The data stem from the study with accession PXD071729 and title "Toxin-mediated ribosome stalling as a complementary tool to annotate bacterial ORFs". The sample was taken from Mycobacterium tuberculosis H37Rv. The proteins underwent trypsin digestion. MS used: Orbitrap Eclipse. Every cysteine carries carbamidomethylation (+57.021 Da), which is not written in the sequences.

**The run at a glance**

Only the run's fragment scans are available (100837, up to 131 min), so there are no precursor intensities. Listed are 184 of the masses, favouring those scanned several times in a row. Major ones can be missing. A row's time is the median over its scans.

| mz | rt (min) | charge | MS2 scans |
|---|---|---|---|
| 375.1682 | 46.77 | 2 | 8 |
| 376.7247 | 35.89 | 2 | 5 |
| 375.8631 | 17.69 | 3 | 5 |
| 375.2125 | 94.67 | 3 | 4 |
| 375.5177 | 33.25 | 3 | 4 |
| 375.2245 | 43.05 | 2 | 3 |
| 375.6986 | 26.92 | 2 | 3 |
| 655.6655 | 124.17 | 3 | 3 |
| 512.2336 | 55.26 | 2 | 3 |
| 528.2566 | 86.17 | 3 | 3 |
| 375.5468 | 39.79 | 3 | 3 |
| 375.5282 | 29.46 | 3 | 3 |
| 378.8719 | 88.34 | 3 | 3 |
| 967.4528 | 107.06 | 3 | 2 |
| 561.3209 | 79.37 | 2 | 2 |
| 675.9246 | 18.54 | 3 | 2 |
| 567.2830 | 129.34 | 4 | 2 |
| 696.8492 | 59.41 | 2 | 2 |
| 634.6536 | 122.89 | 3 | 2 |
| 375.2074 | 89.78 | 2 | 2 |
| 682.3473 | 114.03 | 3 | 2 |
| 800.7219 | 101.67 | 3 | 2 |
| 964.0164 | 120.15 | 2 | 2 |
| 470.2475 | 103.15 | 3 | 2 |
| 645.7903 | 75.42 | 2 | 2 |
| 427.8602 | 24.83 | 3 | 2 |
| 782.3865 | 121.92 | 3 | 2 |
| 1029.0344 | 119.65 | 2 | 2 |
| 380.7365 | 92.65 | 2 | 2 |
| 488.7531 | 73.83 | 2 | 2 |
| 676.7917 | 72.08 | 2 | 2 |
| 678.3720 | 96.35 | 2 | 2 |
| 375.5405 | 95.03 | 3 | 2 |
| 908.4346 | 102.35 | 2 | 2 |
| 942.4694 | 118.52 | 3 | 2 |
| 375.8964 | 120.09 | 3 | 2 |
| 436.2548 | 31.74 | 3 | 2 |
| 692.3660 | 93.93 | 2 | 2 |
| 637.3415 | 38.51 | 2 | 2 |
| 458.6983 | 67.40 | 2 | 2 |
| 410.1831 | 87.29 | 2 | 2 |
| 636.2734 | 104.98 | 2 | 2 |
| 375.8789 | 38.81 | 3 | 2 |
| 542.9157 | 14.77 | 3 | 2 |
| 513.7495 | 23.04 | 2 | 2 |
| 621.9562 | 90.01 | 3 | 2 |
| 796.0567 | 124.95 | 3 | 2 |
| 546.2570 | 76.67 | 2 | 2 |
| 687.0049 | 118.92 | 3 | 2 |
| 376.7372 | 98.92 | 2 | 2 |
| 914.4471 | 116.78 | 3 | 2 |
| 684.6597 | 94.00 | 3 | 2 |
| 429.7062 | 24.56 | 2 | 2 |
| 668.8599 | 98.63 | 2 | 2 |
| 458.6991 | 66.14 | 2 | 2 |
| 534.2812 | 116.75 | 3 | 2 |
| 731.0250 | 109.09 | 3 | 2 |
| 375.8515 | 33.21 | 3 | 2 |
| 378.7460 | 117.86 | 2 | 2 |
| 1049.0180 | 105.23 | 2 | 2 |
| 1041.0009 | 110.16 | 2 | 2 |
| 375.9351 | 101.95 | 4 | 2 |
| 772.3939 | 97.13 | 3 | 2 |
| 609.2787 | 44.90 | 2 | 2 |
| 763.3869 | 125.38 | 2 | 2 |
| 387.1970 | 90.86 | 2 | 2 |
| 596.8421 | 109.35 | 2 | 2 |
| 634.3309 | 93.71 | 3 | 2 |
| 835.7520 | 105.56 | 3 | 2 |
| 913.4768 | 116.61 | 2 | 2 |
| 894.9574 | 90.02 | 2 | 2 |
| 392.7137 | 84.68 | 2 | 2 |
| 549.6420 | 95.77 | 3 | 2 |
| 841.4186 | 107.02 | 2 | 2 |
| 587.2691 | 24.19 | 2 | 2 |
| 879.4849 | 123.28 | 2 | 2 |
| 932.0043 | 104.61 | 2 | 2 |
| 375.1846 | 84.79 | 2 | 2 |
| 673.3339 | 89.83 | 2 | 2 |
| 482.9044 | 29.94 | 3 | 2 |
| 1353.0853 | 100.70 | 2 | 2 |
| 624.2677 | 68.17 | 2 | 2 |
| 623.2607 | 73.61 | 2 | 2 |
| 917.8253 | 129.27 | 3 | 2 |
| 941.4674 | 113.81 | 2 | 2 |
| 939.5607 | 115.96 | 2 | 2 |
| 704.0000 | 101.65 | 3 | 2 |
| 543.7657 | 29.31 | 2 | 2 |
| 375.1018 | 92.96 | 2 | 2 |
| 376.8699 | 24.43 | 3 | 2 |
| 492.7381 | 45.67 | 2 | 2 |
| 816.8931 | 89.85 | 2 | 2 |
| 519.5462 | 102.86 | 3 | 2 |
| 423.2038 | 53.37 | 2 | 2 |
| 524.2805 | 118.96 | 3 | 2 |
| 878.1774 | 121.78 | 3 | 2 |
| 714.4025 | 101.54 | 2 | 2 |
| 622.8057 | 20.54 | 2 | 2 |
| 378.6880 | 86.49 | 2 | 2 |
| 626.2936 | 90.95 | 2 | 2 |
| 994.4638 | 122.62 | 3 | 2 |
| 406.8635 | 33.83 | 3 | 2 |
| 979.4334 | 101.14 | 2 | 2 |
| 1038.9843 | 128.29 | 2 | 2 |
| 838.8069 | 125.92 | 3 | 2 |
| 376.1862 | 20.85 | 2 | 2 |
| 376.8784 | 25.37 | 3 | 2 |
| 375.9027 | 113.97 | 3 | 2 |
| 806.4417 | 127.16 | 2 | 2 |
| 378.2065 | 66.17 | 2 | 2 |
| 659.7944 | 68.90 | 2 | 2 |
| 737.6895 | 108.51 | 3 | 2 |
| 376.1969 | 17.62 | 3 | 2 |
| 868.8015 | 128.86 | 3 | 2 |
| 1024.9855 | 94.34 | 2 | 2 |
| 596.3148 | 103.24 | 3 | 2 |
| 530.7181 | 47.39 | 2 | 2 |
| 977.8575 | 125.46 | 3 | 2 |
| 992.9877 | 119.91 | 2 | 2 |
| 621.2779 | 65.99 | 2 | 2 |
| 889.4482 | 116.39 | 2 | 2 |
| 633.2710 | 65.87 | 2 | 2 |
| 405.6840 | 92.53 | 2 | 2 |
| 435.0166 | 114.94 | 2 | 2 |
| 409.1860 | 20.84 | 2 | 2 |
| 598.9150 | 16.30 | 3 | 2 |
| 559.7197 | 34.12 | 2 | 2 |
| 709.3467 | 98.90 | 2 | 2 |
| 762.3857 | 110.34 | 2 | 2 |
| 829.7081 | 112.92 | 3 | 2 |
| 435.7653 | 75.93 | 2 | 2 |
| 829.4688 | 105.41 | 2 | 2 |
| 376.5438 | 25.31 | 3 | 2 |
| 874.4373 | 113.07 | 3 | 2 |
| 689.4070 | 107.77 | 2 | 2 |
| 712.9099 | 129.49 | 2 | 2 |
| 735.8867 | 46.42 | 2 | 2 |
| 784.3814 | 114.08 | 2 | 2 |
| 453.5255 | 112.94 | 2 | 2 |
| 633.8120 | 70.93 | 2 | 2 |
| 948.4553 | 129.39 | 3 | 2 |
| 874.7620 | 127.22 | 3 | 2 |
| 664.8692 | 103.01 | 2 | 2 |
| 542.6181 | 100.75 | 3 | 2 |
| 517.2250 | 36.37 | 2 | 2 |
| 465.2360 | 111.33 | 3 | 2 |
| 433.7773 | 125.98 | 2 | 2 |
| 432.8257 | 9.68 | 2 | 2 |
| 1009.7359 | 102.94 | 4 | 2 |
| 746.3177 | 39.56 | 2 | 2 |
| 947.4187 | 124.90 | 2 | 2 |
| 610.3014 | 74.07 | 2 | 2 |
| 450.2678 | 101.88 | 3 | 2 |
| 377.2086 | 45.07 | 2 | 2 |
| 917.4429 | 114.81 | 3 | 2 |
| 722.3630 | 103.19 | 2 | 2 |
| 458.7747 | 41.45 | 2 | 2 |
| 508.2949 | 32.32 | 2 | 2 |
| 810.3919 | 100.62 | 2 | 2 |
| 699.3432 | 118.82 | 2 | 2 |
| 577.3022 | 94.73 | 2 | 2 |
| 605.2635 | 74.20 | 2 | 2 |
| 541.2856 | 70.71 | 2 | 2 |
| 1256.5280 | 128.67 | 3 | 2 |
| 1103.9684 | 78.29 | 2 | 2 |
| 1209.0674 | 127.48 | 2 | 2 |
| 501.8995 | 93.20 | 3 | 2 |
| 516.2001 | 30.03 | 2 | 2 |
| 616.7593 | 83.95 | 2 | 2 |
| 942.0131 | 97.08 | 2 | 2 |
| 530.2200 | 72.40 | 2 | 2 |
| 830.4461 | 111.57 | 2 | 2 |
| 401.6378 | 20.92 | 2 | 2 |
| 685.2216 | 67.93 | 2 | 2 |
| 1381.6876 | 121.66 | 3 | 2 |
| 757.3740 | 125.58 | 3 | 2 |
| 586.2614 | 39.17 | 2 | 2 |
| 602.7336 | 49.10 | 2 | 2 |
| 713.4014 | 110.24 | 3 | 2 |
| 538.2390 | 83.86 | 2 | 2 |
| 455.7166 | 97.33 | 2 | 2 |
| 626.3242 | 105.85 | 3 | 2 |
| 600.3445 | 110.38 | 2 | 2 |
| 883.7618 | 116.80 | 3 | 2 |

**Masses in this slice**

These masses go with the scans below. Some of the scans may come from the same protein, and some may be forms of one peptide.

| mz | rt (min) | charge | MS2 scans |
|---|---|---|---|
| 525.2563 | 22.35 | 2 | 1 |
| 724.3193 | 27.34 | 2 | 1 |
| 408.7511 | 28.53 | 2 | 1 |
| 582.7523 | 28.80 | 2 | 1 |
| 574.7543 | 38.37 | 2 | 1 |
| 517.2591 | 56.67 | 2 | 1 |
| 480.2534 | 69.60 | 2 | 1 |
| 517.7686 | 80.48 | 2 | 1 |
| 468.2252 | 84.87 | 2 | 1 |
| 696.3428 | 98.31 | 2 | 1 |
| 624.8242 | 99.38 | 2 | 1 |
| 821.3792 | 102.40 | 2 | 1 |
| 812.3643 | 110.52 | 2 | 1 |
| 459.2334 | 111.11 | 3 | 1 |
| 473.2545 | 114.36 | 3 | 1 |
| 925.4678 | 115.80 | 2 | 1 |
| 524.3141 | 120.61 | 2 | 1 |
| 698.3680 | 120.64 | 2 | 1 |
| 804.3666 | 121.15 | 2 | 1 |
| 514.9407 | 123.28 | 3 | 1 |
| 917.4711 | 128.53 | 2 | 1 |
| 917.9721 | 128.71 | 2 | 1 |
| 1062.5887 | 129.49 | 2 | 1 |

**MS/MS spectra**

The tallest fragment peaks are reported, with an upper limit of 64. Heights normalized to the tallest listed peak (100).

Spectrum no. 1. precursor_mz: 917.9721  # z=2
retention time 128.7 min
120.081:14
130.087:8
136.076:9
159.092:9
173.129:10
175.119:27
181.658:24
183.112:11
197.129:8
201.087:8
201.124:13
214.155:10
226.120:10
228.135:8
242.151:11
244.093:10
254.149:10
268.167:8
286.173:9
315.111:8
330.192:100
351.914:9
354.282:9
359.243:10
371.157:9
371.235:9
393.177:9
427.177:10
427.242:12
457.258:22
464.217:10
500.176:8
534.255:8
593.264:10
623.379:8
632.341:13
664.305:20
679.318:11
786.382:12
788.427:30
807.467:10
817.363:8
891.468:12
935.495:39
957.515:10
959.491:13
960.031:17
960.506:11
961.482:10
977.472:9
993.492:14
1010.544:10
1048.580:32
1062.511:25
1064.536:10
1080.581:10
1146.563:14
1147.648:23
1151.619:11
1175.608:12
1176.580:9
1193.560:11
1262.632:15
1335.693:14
Peptide candidates:
- IAGPCGMVIFGVTGDLAR via the M+1 peak (confidence 99%)
Peak labels: y1 +R (175.119), y3 +LA (359.243), y6 +TGD (632.341), y8 +GV (788.427), y9 +F (935.495), y10 +I (1048.580), y11 +V (1147.648), b3 +IAG (242.151), a3 (214.155), internal AGP (226.120), internal GPC (315.111), Imm-F (120.081)

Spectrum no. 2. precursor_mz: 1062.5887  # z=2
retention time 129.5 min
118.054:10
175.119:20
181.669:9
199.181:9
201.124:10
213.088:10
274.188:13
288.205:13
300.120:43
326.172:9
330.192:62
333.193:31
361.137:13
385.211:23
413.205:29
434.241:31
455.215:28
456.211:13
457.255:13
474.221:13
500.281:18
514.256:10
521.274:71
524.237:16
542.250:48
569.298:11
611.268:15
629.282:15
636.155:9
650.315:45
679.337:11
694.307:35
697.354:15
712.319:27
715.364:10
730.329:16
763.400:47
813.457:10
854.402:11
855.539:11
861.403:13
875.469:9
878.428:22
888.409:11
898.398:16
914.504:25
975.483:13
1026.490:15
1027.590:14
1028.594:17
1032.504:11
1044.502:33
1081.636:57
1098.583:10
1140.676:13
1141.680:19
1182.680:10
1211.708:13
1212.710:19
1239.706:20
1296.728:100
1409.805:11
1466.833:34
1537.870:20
Peptide candidates:
- SGTDLLAGIGGTPEGIIAAAAIR (confidence 99%)
Peak labels: y1 +R (175.119), y2 +I (288.205), y9 (855.539), y11 +PE (1081.636), y12 +T (1182.680), y13 +G (1239.706), y14 +G (1296.728), y15 +I (1409.805), y16 +G (1466.833), y17 +A (1537.870), b4 (361.137), b5 +L (474.221), b8 +LAG (715.364), b5-H2O (456.211), b6-H2O (569.298), b8-H2O (697.354)

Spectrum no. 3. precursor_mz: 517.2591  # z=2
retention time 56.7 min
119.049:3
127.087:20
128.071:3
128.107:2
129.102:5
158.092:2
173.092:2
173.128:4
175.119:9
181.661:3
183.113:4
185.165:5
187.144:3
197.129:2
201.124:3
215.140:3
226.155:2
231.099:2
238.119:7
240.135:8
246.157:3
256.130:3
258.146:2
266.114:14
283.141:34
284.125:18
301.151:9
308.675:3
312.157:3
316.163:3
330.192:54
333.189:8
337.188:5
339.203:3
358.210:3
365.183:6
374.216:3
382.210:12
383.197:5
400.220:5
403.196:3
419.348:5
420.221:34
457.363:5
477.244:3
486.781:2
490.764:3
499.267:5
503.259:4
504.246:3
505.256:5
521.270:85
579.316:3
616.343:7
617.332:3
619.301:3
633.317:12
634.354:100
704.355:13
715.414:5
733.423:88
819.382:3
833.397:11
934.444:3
Peptide candidates:
- VTEAGAMAAGR (confidence 90%)
Peak labels: y1 +R (175.119), y4 +AAG (374.216), y5 +M (505.256), y7 +GA (633.317), y8 +A (704.355), y9 +E (833.397), y10 +T (934.444), b2 +VT (201.124), y1-NH3 (158.092), b2-H2O (183.113), b3-H2O (312.157), b4-H2O (383.197), a2 (173.128)

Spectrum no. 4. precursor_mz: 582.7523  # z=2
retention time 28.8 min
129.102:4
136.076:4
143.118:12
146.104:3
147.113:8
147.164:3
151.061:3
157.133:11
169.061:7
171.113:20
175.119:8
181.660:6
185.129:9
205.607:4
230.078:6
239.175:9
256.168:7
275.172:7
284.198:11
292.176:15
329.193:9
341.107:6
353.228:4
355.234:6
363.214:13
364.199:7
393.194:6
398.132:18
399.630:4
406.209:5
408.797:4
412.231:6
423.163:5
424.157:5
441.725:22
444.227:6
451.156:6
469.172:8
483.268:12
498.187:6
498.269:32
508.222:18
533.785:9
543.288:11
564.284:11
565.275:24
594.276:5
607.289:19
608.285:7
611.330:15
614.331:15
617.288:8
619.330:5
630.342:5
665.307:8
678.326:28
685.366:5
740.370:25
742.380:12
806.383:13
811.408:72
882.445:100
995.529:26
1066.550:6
Peptide candidates:
- EGGDGAAVDAM[Oxidation]R (confidence 99%)
Peak labels: y1 +R (175.119), y3 +AM[Oxidation] (393.194), y4 +D (508.222), y5 +V (607.289), y6 +A (678.326), y8 +GA (806.383), y3-CH4SO (329.193), y5-CH4SO (543.288), y6-CH4SO (614.331), y7-CH4SO (685.366), b2-H2O (169.061), b4-H2O (341.107), b5-H2O (398.132), b6-H2O (469.172)
Probable co-eluting peptide: VAIAAEQAHGAK, charge 2, m/z 583.32; its peaks: y1 (147.113), b2 (171.113), y3 (275.172), b3 (284.198), b4 (355.234), y4 (412.231), y5 (483.268), y6 (611.330), y7 (740.370), y8 (811.408), y9 (882.445), y10 (995.529)

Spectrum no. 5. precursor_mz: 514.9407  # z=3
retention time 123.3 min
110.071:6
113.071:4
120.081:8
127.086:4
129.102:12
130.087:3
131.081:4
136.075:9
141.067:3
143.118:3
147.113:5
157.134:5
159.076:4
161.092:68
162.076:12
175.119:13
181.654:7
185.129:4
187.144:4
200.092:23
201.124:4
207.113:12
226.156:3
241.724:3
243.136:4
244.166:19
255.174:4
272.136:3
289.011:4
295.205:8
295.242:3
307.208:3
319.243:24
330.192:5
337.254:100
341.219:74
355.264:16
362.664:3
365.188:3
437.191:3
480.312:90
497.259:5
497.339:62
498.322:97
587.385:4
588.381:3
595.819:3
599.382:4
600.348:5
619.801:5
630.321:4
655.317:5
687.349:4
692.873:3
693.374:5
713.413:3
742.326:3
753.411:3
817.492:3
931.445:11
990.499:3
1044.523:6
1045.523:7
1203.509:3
Peptide candidates:
- GTGGNHAFYLAIPPK (confidence 90%)
Peak labels: y1 +K (147.113), y2 +P (244.166), y3 +P (341.219), y13++ (692.873), b2 +GT (159.076), b8 (742.326), y1-H2O (129.102), y1-NH3 (130.087), y2-H2O (226.156), b2-H2O (141.067), b8-H2O++ (362.664), a2 (131.081), Imm-H (110.071), Imm-F (120.081), Imm-Y (136.075), y13++ M+1 (693.374)

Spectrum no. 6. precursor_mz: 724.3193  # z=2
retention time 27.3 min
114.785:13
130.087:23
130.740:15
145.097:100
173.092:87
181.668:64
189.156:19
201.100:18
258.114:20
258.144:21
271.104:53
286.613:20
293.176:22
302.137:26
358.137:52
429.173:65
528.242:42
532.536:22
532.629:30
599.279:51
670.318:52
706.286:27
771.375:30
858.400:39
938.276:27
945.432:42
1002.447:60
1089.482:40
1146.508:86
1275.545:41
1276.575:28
Peptide candidates:
- TAEGSGSSTAAVASHD (confidence 99%)
Peak labels: y2 +HD (271.104), y3 +S (358.137), y4 +A (429.173), y5 +V (528.242), y6 +A (599.279), y7 +A (670.318), y8 +T (771.375), y9 +S (858.400), y10 +S (945.432), y11 +G (1002.447), y12 +S (1089.482), y13 +G (1146.508), y14 +E (1275.545), b2 +TA (173.092), b3 +E (302.137), a2 (145.097), internal VAS (258.144)

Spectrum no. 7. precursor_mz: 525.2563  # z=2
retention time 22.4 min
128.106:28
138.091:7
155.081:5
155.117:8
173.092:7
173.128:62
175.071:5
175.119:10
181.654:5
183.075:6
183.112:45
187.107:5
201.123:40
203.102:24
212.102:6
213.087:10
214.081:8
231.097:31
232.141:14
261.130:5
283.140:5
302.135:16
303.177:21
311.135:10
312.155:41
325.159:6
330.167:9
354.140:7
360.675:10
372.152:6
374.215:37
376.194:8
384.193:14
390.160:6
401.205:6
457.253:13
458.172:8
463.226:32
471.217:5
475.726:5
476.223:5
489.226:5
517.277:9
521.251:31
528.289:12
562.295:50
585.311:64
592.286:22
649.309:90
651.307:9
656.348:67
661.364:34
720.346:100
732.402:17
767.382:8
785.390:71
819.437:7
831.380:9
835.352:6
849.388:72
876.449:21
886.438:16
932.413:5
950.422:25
Against scan 3, the neutral mass is about 15.99 Da heavier. Shared peaks include scan 3's b2, y1 and y4. Shifted by that mass: scan 3's y5 to 521.251, y7 to 649.309, y8 to 720.346, y9 to 849.388, y10 to 950.422.
Peptide candidates:
- VTEAGAM[Oxidation]AAGR (confidence 99%)
Peak labels: y1 +R (175.119), y2 +G (232.141), y3 +A (303.177), y4 +A (374.215), y5 +M[Oxidation] (521.251), y5++ (261.130), y6 +A (592.286), y7 +G (649.309), y7++ (325.159), y8 +A (720.346), y8++ (360.675), y9 +E (849.388), y10 +T (950.422), y10++ (475.726), b2 +VT (201.123), b3 +E (330.167), b4 +A (401.205), y5-CH4SO (457.253), y6-CH4SO (528.289), y7-CH4SO (585.311), y8-CH4SO (656.348), y9-CH4SO (785.390), y9-H2O (831.380), y10-CH4SO (886.438), y10-H2O (932.413), b2-H2O (183.112), b3-H2O (312.155), a2 (173.128), internal TE-CO (203.102), internal TE-H2O (213.087), internal TE (231.097), internal TEA (302.135), y10++ M+1 (476.223)

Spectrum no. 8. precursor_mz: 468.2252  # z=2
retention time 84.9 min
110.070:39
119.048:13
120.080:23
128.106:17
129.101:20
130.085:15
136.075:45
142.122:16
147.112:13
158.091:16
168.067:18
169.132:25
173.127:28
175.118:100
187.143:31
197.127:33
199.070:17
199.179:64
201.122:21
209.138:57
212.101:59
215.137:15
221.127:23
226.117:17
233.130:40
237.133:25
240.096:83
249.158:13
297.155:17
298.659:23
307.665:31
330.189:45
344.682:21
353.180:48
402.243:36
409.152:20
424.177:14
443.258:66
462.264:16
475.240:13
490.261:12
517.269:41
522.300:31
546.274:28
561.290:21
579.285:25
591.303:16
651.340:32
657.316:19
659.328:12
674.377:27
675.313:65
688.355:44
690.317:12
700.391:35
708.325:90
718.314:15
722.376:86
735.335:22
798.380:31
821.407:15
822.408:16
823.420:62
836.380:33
Peptide candidates:
- M[Oxidation]IEAYHR (confidence 99%)
Peak labels: y1 +R (175.118), y3 +YH (475.240), y4 +A (546.274), y5 +E (675.313), y1-NH3 (158.091), y5-H2O (657.316), b2-CH4SO (197.127), a2 (233.130), Imm-H (110.070), Imm-Y (136.075)

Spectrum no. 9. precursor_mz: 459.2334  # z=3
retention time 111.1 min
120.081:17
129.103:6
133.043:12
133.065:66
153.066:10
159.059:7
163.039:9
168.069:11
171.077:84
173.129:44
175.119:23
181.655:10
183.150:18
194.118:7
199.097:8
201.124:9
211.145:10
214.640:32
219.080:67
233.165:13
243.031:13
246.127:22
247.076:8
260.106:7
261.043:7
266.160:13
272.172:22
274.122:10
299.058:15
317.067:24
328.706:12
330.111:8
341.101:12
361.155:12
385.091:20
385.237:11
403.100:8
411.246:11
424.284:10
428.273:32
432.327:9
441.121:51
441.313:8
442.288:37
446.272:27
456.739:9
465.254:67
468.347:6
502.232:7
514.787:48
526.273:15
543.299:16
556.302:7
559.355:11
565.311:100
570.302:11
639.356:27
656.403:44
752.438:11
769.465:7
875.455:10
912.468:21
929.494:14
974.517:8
Peptide candidates:
- DMTVCILDRPR (confidence 99%)
Peak labels: y1 +R (175.119), y2 +P (272.172), y3 +R (428.273), y3++ (214.640), y4 +D (543.299), y6 +IL (769.465), y6++ (385.237), y7 +C (929.494), y7++ (465.254), y8++ +V (514.787), y9++ +T (565.311), b2 +DM (247.076), y3-NH3 (411.246), y4-NH3 (526.273), y5-NH3 (639.356), y6-NH3 (752.438), y7-NH3 (912.468), y7-NH3++ (456.739), y9-H2O++ (556.302), b3-H2O (330.111), a2 (219.080), internal TV-CO (173.129), internal TV (201.124), internal CI-CO (246.127), internal VC (260.106), internal CI (274.122), internal TVC (361.155), internal CILD (502.232), Imm-C(cam) (133.043)

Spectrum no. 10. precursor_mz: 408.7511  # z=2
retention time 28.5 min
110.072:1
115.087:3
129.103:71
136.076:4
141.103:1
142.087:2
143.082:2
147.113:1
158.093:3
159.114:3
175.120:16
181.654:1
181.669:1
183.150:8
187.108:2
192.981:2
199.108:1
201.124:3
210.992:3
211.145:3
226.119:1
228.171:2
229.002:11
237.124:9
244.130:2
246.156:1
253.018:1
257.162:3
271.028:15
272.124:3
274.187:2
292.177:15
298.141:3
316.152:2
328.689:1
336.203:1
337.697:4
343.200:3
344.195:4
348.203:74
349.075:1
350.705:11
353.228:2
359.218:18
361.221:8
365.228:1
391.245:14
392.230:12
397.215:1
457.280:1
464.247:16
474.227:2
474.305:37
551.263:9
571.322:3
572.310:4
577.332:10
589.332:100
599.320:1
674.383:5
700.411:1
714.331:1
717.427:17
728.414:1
Peptide candidates:
- VKDLSVR (confidence 99%)
Peak labels: y1 +R (175.120), y2 +V (274.187), y3 +S (361.221), y4 +L (474.305), y5 +D (589.332), y6 +K (717.427), y6++ (359.218), b2 +VK (228.171), b3 +D (343.200), y1-NH3 (158.093), y2-NH3 (257.162), y3-NH3 (344.195), y4-NH3 (457.280), y5-H2O (571.322), y5-NH3 (572.310), y6-NH3++ (350.705), b2-NH3 (211.145), internal SV-CO (159.114), internal SV (187.108), internal LS (201.124), internal KD (244.130), internal DLS-H2O (298.141), internal DLS (316.152)

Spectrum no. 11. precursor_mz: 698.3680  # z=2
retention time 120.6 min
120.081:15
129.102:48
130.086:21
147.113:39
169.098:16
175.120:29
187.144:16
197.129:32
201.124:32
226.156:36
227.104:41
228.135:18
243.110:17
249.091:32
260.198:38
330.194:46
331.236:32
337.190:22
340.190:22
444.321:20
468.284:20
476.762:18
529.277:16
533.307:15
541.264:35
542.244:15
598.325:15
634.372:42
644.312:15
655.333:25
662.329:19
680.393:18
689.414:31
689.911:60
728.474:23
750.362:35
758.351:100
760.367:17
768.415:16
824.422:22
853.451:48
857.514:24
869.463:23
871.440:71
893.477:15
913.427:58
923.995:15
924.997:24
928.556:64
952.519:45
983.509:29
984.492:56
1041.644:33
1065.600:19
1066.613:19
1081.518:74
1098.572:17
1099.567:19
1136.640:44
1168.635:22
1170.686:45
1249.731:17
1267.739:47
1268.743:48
Peptide candidates:
- EVALNTIIFM[Dioxidation]GR (confidence 40%)
Peak labels: y1 +R (175.120), y4 +FM[Dioxidation]G (542.244), y5 +I (655.333), y6 +I (768.415), y7 +T (869.463), y8 +N (983.509), a2 (201.124), Imm-F (120.081)

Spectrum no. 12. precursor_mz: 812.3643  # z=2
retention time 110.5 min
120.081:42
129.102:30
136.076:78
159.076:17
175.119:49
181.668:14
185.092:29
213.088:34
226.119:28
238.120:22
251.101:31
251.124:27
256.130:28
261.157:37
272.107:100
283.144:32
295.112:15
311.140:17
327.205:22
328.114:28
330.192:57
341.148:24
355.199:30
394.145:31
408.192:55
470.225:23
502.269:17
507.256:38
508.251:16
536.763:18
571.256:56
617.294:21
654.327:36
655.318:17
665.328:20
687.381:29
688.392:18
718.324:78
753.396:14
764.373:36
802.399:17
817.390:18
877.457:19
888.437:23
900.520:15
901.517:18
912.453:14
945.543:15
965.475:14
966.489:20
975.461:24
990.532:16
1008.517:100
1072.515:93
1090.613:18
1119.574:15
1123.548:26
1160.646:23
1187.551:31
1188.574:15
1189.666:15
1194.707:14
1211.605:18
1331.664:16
Peptide candidates:
- GTMFDPSAVFYM[Oxidation]NK (confidence 99%)
Peak labels: y2 +NK (261.157), y3 +M[Oxidation] (408.192), y4 +Y (571.256), y5 +F (718.324), y6 +V (817.390), y7 +A (888.437), y8 +S (975.461), y9 +P (1072.515), y9++ (536.763), y10 +D (1187.551), b2 +GT (159.076), y1-H2O (129.102), y4-CH4SO (507.256), y5-CH4SO (654.327), y6-CH4SO (753.396), y9-CH4SO (1008.517), y10-CH4SO (1123.548), b3-H2O (272.107), internal PSA-H2O (238.120), internal PSA (256.130), internal PSAV (355.199), internal MFD (394.145), internal PSAVF (502.269), internal PSAVFY (665.328), Imm-F (120.081), Imm-Y (136.076)

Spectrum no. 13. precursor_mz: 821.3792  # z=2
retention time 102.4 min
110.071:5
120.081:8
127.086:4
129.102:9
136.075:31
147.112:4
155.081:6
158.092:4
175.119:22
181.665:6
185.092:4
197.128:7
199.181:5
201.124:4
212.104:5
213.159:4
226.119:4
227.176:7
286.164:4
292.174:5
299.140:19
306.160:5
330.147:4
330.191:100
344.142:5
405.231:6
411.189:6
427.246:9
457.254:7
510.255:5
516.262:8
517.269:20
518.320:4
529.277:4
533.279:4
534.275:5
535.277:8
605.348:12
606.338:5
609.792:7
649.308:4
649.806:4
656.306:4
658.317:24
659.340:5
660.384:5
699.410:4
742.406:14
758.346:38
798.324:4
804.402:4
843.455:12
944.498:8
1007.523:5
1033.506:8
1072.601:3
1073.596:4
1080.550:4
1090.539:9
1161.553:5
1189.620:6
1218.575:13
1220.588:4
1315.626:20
Peptide candidates:
- YYPGGCTTHSIVMR (confidence 99%)
Peak labels: y1 +R (175.119), y2 +M (306.160), y3 +V (405.231), y4 +I (518.320), y5 +S (605.348), y6 +H (742.406), y7 +T (843.455), y8 +T (944.498), y10 +GC (1161.553), y11 +G (1218.575), y11++ (609.792), y12 +P (1315.626), y12++ (658.317), y1-NH3 (158.092), y12-H2O++ (649.308), y12-NH3++ (649.806), a2 (299.140), internal PGG (212.104), Imm-H (110.071), Imm-Y (136.075)

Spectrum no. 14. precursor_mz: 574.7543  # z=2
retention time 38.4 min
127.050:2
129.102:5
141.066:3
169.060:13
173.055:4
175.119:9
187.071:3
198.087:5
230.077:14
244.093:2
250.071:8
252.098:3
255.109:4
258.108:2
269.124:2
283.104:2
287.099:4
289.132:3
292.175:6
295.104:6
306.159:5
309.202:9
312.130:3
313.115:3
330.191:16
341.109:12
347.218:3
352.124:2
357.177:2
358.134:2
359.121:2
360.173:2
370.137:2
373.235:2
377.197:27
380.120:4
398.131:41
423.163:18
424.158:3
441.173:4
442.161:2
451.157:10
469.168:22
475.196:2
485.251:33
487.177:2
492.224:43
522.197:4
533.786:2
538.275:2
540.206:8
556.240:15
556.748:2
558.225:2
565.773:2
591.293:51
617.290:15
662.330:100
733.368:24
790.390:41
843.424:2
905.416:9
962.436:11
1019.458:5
Relative to scan 4, this peptide measures about 16.00 Da lighter. The peaks in common include that scan's y1. Shifted by that mass: that scan's y3 to 377.197, y4 to 492.224, y5 to 591.293, y6 to 662.330, y8 to 790.390.
Peptide candidates:
- EGGDGAAVDAMR (confidence 99%)
Peak labels: y1 +R (175.119), y2 +M (306.159), y3 +A (377.197), y4 +D (492.224), y5 +V (591.293), y6 +A (662.330), y7 +A (733.368), y8 +G (790.390), y9 +D (905.416), y10 +G (962.436), y11 +G (1019.458), b2 +EG (187.071), b3 +G (244.093), b4 +D (359.121), b6 +GA (487.177), y2-NH3 (289.132), y3-NH3 (360.173), y4-NH3 (475.196), b2-H2O (169.060), b4-H2O (341.109), b5-H2O (398.131), b6-H2O (469.168), b7-H2O (540.206), internal GD (173.055), internal GGD (230.077), internal GGDG (287.099), internal AAVD (357.177)

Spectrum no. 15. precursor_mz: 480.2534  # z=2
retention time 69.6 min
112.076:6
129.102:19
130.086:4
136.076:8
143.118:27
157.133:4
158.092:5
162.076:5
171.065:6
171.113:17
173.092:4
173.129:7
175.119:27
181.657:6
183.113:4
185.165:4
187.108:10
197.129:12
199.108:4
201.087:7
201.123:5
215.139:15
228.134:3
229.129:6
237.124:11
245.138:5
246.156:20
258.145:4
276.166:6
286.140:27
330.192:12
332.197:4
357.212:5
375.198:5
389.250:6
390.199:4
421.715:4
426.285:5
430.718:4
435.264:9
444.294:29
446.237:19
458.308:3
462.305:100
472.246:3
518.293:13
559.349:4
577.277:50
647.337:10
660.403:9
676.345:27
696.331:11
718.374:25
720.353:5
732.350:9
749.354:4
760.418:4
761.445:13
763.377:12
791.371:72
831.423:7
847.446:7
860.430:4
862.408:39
Peptide candidates:
- VPGTAMEVR (confidence 90%)
Peak labels: y1 +R (175.119), y7 (763.377), y8 +P (860.430), y8++ (430.718), b2 +VP (197.129), y1-NH3 (158.092), y8-H2O++ (421.715)
Probable co-eluting peptide: VADVMAEAR, charge 2, m/z 481.24; its peaks: b2 (171.113), y2 (246.156), b3 (286.140), y3 (375.198), y4 (446.237), y5 (577.277), y6 (676.345), y7 (791.371), y8 (862.408)

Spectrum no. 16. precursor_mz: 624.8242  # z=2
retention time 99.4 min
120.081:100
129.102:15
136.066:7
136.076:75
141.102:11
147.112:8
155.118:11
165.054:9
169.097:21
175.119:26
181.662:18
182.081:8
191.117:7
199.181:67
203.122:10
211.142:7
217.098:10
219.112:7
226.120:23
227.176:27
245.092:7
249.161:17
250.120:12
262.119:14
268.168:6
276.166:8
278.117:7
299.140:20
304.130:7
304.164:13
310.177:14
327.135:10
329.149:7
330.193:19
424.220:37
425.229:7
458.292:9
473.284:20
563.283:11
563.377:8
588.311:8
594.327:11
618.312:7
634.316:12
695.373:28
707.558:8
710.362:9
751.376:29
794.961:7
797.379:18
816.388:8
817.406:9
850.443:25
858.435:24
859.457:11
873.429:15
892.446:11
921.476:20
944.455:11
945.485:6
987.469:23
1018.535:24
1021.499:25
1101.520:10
Peptide candidates:
- VMPAVYDLANR (confidence 99%)
Peak labels: y1 +R (175.119), y4 +LAN (473.284), y5 +D (588.311), y6 +Y (751.376), y7 +V (850.443), y8 +A (921.476), y9 +P (1018.535), a2 (203.122), internal PAV (268.168), Imm-Y (136.076)
Probable co-eluting peptide: ILYYTGINYK, charge 2, m/z 624.34; its peaks: y1 (147.112), b2 (227.176), y2 (310.177), y3 (424.220), y5 (594.327), y6 (695.373), y7 (858.435), y8 (1021.499)

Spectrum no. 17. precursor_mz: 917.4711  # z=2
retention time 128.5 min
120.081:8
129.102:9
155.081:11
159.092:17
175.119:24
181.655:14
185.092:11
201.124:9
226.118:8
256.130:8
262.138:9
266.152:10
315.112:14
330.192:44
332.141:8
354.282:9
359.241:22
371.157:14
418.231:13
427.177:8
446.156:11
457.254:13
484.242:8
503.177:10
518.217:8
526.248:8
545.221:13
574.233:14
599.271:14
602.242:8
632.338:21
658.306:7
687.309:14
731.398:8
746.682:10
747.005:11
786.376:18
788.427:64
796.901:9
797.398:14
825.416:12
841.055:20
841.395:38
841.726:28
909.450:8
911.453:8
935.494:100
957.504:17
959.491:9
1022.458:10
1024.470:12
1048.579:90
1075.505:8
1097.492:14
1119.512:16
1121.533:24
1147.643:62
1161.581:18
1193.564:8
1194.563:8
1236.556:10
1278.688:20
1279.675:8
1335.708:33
Peptide candidates:
- IAGPCGMVIFGVTGDLAR (confidence 99%)
Peak labels: y1 +R (175.119), y3 +LA (359.241), y6 +TGD (632.338), y7 +V (731.398), y8 +G (788.427), y9 +F (935.494), y10 +I (1048.579), y11 +V (1147.643), y12 +M (1278.688), y13 +G (1335.708), y15++ +PC (796.901), y16++ +G (825.416), internal GP (155.081), internal VT (201.124), internal AGP (226.118), internal GPC (315.112), internal PCGM (446.156), internal PCGMV (545.221), internal PCGMVI (658.306), Imm-F (120.081), y15++ M+1 (797.398)

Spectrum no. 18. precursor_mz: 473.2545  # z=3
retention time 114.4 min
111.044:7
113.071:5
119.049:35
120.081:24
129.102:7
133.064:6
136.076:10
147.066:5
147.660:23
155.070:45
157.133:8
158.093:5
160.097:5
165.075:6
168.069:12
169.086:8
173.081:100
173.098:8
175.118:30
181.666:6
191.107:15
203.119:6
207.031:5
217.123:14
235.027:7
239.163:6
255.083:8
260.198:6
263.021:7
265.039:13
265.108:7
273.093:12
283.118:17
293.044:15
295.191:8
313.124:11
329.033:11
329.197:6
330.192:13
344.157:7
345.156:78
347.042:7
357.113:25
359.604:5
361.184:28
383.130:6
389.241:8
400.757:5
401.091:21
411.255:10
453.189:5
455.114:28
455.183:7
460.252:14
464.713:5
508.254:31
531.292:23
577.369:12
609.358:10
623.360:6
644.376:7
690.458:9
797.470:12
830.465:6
Peptide candidates:
- GMTNAISVLAVADR (confidence 90%)
Peak labels: y1 +R (175.118), y3 +AD (361.184), y4 +V (460.252), y5 +A (531.292), y6 +L (644.376), y8 +SV (830.465), y1-NH3 (158.093), y3-NH3 (344.157)

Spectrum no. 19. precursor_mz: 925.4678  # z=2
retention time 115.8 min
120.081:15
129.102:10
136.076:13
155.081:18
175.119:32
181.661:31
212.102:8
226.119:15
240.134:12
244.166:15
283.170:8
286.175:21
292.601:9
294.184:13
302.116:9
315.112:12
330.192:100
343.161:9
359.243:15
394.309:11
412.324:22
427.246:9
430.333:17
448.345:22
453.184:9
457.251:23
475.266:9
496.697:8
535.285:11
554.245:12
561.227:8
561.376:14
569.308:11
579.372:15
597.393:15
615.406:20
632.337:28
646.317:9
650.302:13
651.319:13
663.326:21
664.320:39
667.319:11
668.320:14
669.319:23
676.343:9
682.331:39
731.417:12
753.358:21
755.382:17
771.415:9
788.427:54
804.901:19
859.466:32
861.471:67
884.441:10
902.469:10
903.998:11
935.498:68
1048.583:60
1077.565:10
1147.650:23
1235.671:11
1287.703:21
Relative to scan 17, the neutral mass is about 15.99 Da heavier. The peaks in common include scan 17's y1, y3, y6, y8, y9, y10 and y11. Shifted by that mass, divided by the ion's charge: that scan's y15++ to 804.901.
Peptide candidates:
- IAGPCGM[Oxidation]VIFGVTGDLAR (confidence 99%)
Peak labels: y1 +R (175.119), y3 +LA (359.243), y6 +TGD (632.337), y8 +GV (788.427), y9 +F (935.498), y10 +I (1048.583), y11 +V (1147.650), y15++ (804.901), y13-CH4SO (1287.703), internal AGP (226.119), internal GPC (315.112), Imm-F (120.081)

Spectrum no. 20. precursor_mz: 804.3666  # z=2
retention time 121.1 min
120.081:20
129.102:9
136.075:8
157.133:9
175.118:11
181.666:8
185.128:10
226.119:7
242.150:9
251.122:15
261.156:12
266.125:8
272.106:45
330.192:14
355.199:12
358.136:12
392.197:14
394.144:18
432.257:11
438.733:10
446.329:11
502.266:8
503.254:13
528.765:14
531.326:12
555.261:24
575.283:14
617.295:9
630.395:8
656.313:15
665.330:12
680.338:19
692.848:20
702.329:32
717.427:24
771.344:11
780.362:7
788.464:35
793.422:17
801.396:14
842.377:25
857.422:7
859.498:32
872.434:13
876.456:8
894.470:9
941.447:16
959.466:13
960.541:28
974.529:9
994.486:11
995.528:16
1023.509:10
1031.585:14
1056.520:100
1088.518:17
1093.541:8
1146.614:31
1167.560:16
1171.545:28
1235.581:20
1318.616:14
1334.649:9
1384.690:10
Compared with scan 12, this peptide measures about 16.00 Da lighter. The peaks in common include scan 12's y2. Shifted by that mass: scan 12's y3 to 392.197, y4 to 555.261, y5 to 702.329, y6 to 801.396, y7 to 872.434.
Peptide candidates:
- GTMFDPSAVFYMNK (confidence 99%)
Peak labels: y2 +NK (261.156), y3 +M (392.197), y4 +Y (555.261), y5 +F (702.329), y6 +V (801.396), y7 +A (872.434), y8 +S (959.466), y9 +P (1056.520), y9++ (528.765), y10 +D (1171.545), y11 +F (1318.616), y1-H2O (129.102), b3-H2O (272.106), internal PSAV (355.199), internal MFD (394.144), internal PSAVF (502.266), internal PSAVFY (665.330), Imm-F (120.081), Imm-Y (136.075)
Probable co-eluting peptide: IAGTPESQEYVFFVADSQHER, charge 3, m/z 804.05; its peaks: y1 (175.118), b2 (185.128), b3 (242.150), y5 (656.313), y6 (771.344), y7 (842.377), y8 (941.447), y9 (1088.518), y10 (1235.581), y11 (1334.649)

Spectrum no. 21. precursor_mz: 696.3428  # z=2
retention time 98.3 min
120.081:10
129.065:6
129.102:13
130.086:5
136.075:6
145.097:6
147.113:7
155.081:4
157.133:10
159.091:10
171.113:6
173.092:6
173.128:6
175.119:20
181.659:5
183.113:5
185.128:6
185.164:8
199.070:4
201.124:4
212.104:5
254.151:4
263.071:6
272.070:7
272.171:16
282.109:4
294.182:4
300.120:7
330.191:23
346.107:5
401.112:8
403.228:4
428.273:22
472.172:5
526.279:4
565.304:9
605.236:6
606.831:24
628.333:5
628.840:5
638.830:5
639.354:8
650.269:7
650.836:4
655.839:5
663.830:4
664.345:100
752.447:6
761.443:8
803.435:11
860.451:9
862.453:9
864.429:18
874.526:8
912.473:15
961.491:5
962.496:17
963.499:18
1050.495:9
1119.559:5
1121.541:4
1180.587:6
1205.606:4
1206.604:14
Relative to scan 9, the neutral mass is about 15.99 Da heavier. Recurring here: that scan's y1, y2, y3 and y9++. Shifted by that mass: that scan's b2 to 263.071.
Peptide candidates:
- DM[Oxidation]TVCILDRPR (confidence 99%)
Peak labels: y1 +R (175.119), y2 +P (272.171), y3 +R (428.273), y9++ (565.304), y10++ +M[Oxidation] (638.830), b2 +DM[Oxidation] (263.071), y4-NH3 (526.279), y5-NH3 (639.354), y6-NH3 (752.447), y7-NH3 (912.473), y10-CH4SO++ (606.831), b2-CH4SO (199.070), b3-CH4SO (300.120), b3-H2O (346.107), precursor-CH4SO++ (664.345)

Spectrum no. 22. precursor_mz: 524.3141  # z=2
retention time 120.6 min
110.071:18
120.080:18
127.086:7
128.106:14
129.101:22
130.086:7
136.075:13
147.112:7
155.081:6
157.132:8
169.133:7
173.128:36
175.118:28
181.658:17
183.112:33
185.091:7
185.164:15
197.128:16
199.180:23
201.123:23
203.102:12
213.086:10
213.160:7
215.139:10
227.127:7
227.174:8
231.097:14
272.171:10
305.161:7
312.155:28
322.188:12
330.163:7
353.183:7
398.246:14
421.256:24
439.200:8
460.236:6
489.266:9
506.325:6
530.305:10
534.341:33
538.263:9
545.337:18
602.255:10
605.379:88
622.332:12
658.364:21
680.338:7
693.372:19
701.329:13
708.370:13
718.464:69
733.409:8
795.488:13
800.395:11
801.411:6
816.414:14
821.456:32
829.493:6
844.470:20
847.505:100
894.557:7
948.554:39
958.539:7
Peptide candidates:
- VTEIALVFR (confidence 99%)
Peak labels: y1 +R (175.118), y2 +F (322.188), y3 +V (421.256), y4 +L (534.341), y5 +A (605.379), y6 +I (718.464), y7 +E (847.505), y8 +T (948.554), b2 +VT (201.123), b3 +E (330.163), y2-NH3 (305.161), y7-H2O (829.493), b2-H2O (183.112), b3-H2O (312.155), a2 (173.128), internal LV-CO (185.164), internal TE-CO (203.102), internal TE-H2O (213.086), internal LV (213.160), internal TE (231.097), Imm-F (120.080)

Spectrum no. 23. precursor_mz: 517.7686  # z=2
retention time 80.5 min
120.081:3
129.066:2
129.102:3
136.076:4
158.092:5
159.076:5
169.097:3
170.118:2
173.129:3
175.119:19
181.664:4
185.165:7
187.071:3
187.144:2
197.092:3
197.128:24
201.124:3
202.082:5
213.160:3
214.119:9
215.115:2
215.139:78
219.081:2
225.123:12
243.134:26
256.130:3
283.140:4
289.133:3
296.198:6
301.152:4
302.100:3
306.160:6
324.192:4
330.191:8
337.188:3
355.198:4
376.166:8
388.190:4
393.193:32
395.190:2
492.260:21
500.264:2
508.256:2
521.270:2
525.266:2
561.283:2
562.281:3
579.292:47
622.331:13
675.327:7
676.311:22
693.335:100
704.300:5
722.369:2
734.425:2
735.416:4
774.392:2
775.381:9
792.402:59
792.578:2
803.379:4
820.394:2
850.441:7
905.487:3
Peptide candidates:
- ELVNSVSMR (confidence 99%)
Peak labels: y1 +R (175.119), y2 +M (306.160), y3 +S (393.193), y4 +V (492.260), y5 +S (579.292), y6 +N (693.335), y7 +V (792.402), y8 +L (905.487), b2 +EL (243.134), y1-NH3 (158.092), y2-NH3 (289.133), y3-NH3 (376.166), y5-H2O (561.283), y6-H2O (675.327), y6-NH3 (676.311), y7-H2O (774.392), y7-NH3 (775.381), y7-NH3++ (388.190), b2-H2O (225.123), b3-H2O (324.192), b5-H2O (525.266), a2 (215.139), internal LV-CO (185.165), internal NS (202.082), internal LV (213.160), internal VN (214.119), internal SM (219.081), internal VNS-H2O (283.140), internal VNS (301.152)
Probable co-eluting peptide: DADLGYNLR, charge 2, m/z 518.76; its peaks: b2 (187.071), b3 (302.100), y5 (622.331), y6 (735.416), y7 (850.441)

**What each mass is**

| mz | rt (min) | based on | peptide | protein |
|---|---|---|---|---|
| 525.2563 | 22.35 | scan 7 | VTEAGAM[Oxidation]AAGR | glpX |
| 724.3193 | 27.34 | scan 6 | TAEGSGSSTAAVASHD | glpX |
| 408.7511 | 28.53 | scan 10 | VKDLSVR | glpX |
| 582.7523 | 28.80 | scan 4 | EGGDGAAVDAM[Oxidation]R | glpX |
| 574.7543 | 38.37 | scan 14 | EGGDGAAVDAMR | glpX |
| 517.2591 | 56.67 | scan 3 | VTEAGAMAAGR | glpX |
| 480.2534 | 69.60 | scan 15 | VPGTAMEVR | zwf2 |
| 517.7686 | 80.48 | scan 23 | ELVNSVSMR | glpX |
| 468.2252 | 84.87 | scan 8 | M[Oxidation]IEAYHR | glpX |
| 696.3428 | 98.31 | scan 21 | DM[Oxidation]TVCILDRPR | glpX |
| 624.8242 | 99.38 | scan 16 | VMPAVYDLANR | zwf2 |
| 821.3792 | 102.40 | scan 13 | YYPGGCTTHSIVMR | glpX |
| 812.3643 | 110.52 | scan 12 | GTMFDPSAVFYM[Oxidation]NK | glpX |
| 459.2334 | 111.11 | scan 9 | DMTVCILDRPR | glpX |
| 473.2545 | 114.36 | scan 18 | GMTNAISVLAVADR | glpX |
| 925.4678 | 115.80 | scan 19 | IAGPCGM[Oxidation]VIFGVTGDLAR | zwf2 |
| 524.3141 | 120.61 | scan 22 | VTEIALVFR | zwf2 |
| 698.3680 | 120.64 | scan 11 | EVALNTIIFM[Dioxidation]GR (only a guess) | SERPINC1 of Bos taurus, a contaminant, if the peptide is right |
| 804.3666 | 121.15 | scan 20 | GTMFDPSAVFYMNK | glpX |
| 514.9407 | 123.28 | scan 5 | GTGGNHAFYLAIPPK | zwf2 |
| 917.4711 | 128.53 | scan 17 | IAGPCGMVIFGVTGDLAR | zwf2 |
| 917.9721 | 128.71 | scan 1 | IAGPCGMVIFGVTGDLAR via the M+1 peak | zwf2 |
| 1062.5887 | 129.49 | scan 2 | SGTDLLAGIGGTPEGIIAAAAIR | glpX |

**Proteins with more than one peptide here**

- Scans 1, 5, 15, 16, 17, 19 and 22: 5 peptides of Glucose-6-phosphate 1-dehydrogenase 2 (zwf2, P9WN73). These scans cover residues 25-42, 45-55, 133-147, 372-380 and 418-426 of its 514 residues.
- Scans 2, 3, 4, 6, 7, 8, 9, 10, 12, 13, 14, 18, 20, 21 and 23: 11 peptides of Fructose-1,6-bisphosphatase class 2 (glpX, P9WN21). These scans cover residues 2-17, 40-50, 58-78, 124-151, 178-195, 229-251, 312-325 and 333-339 of its 362 residues.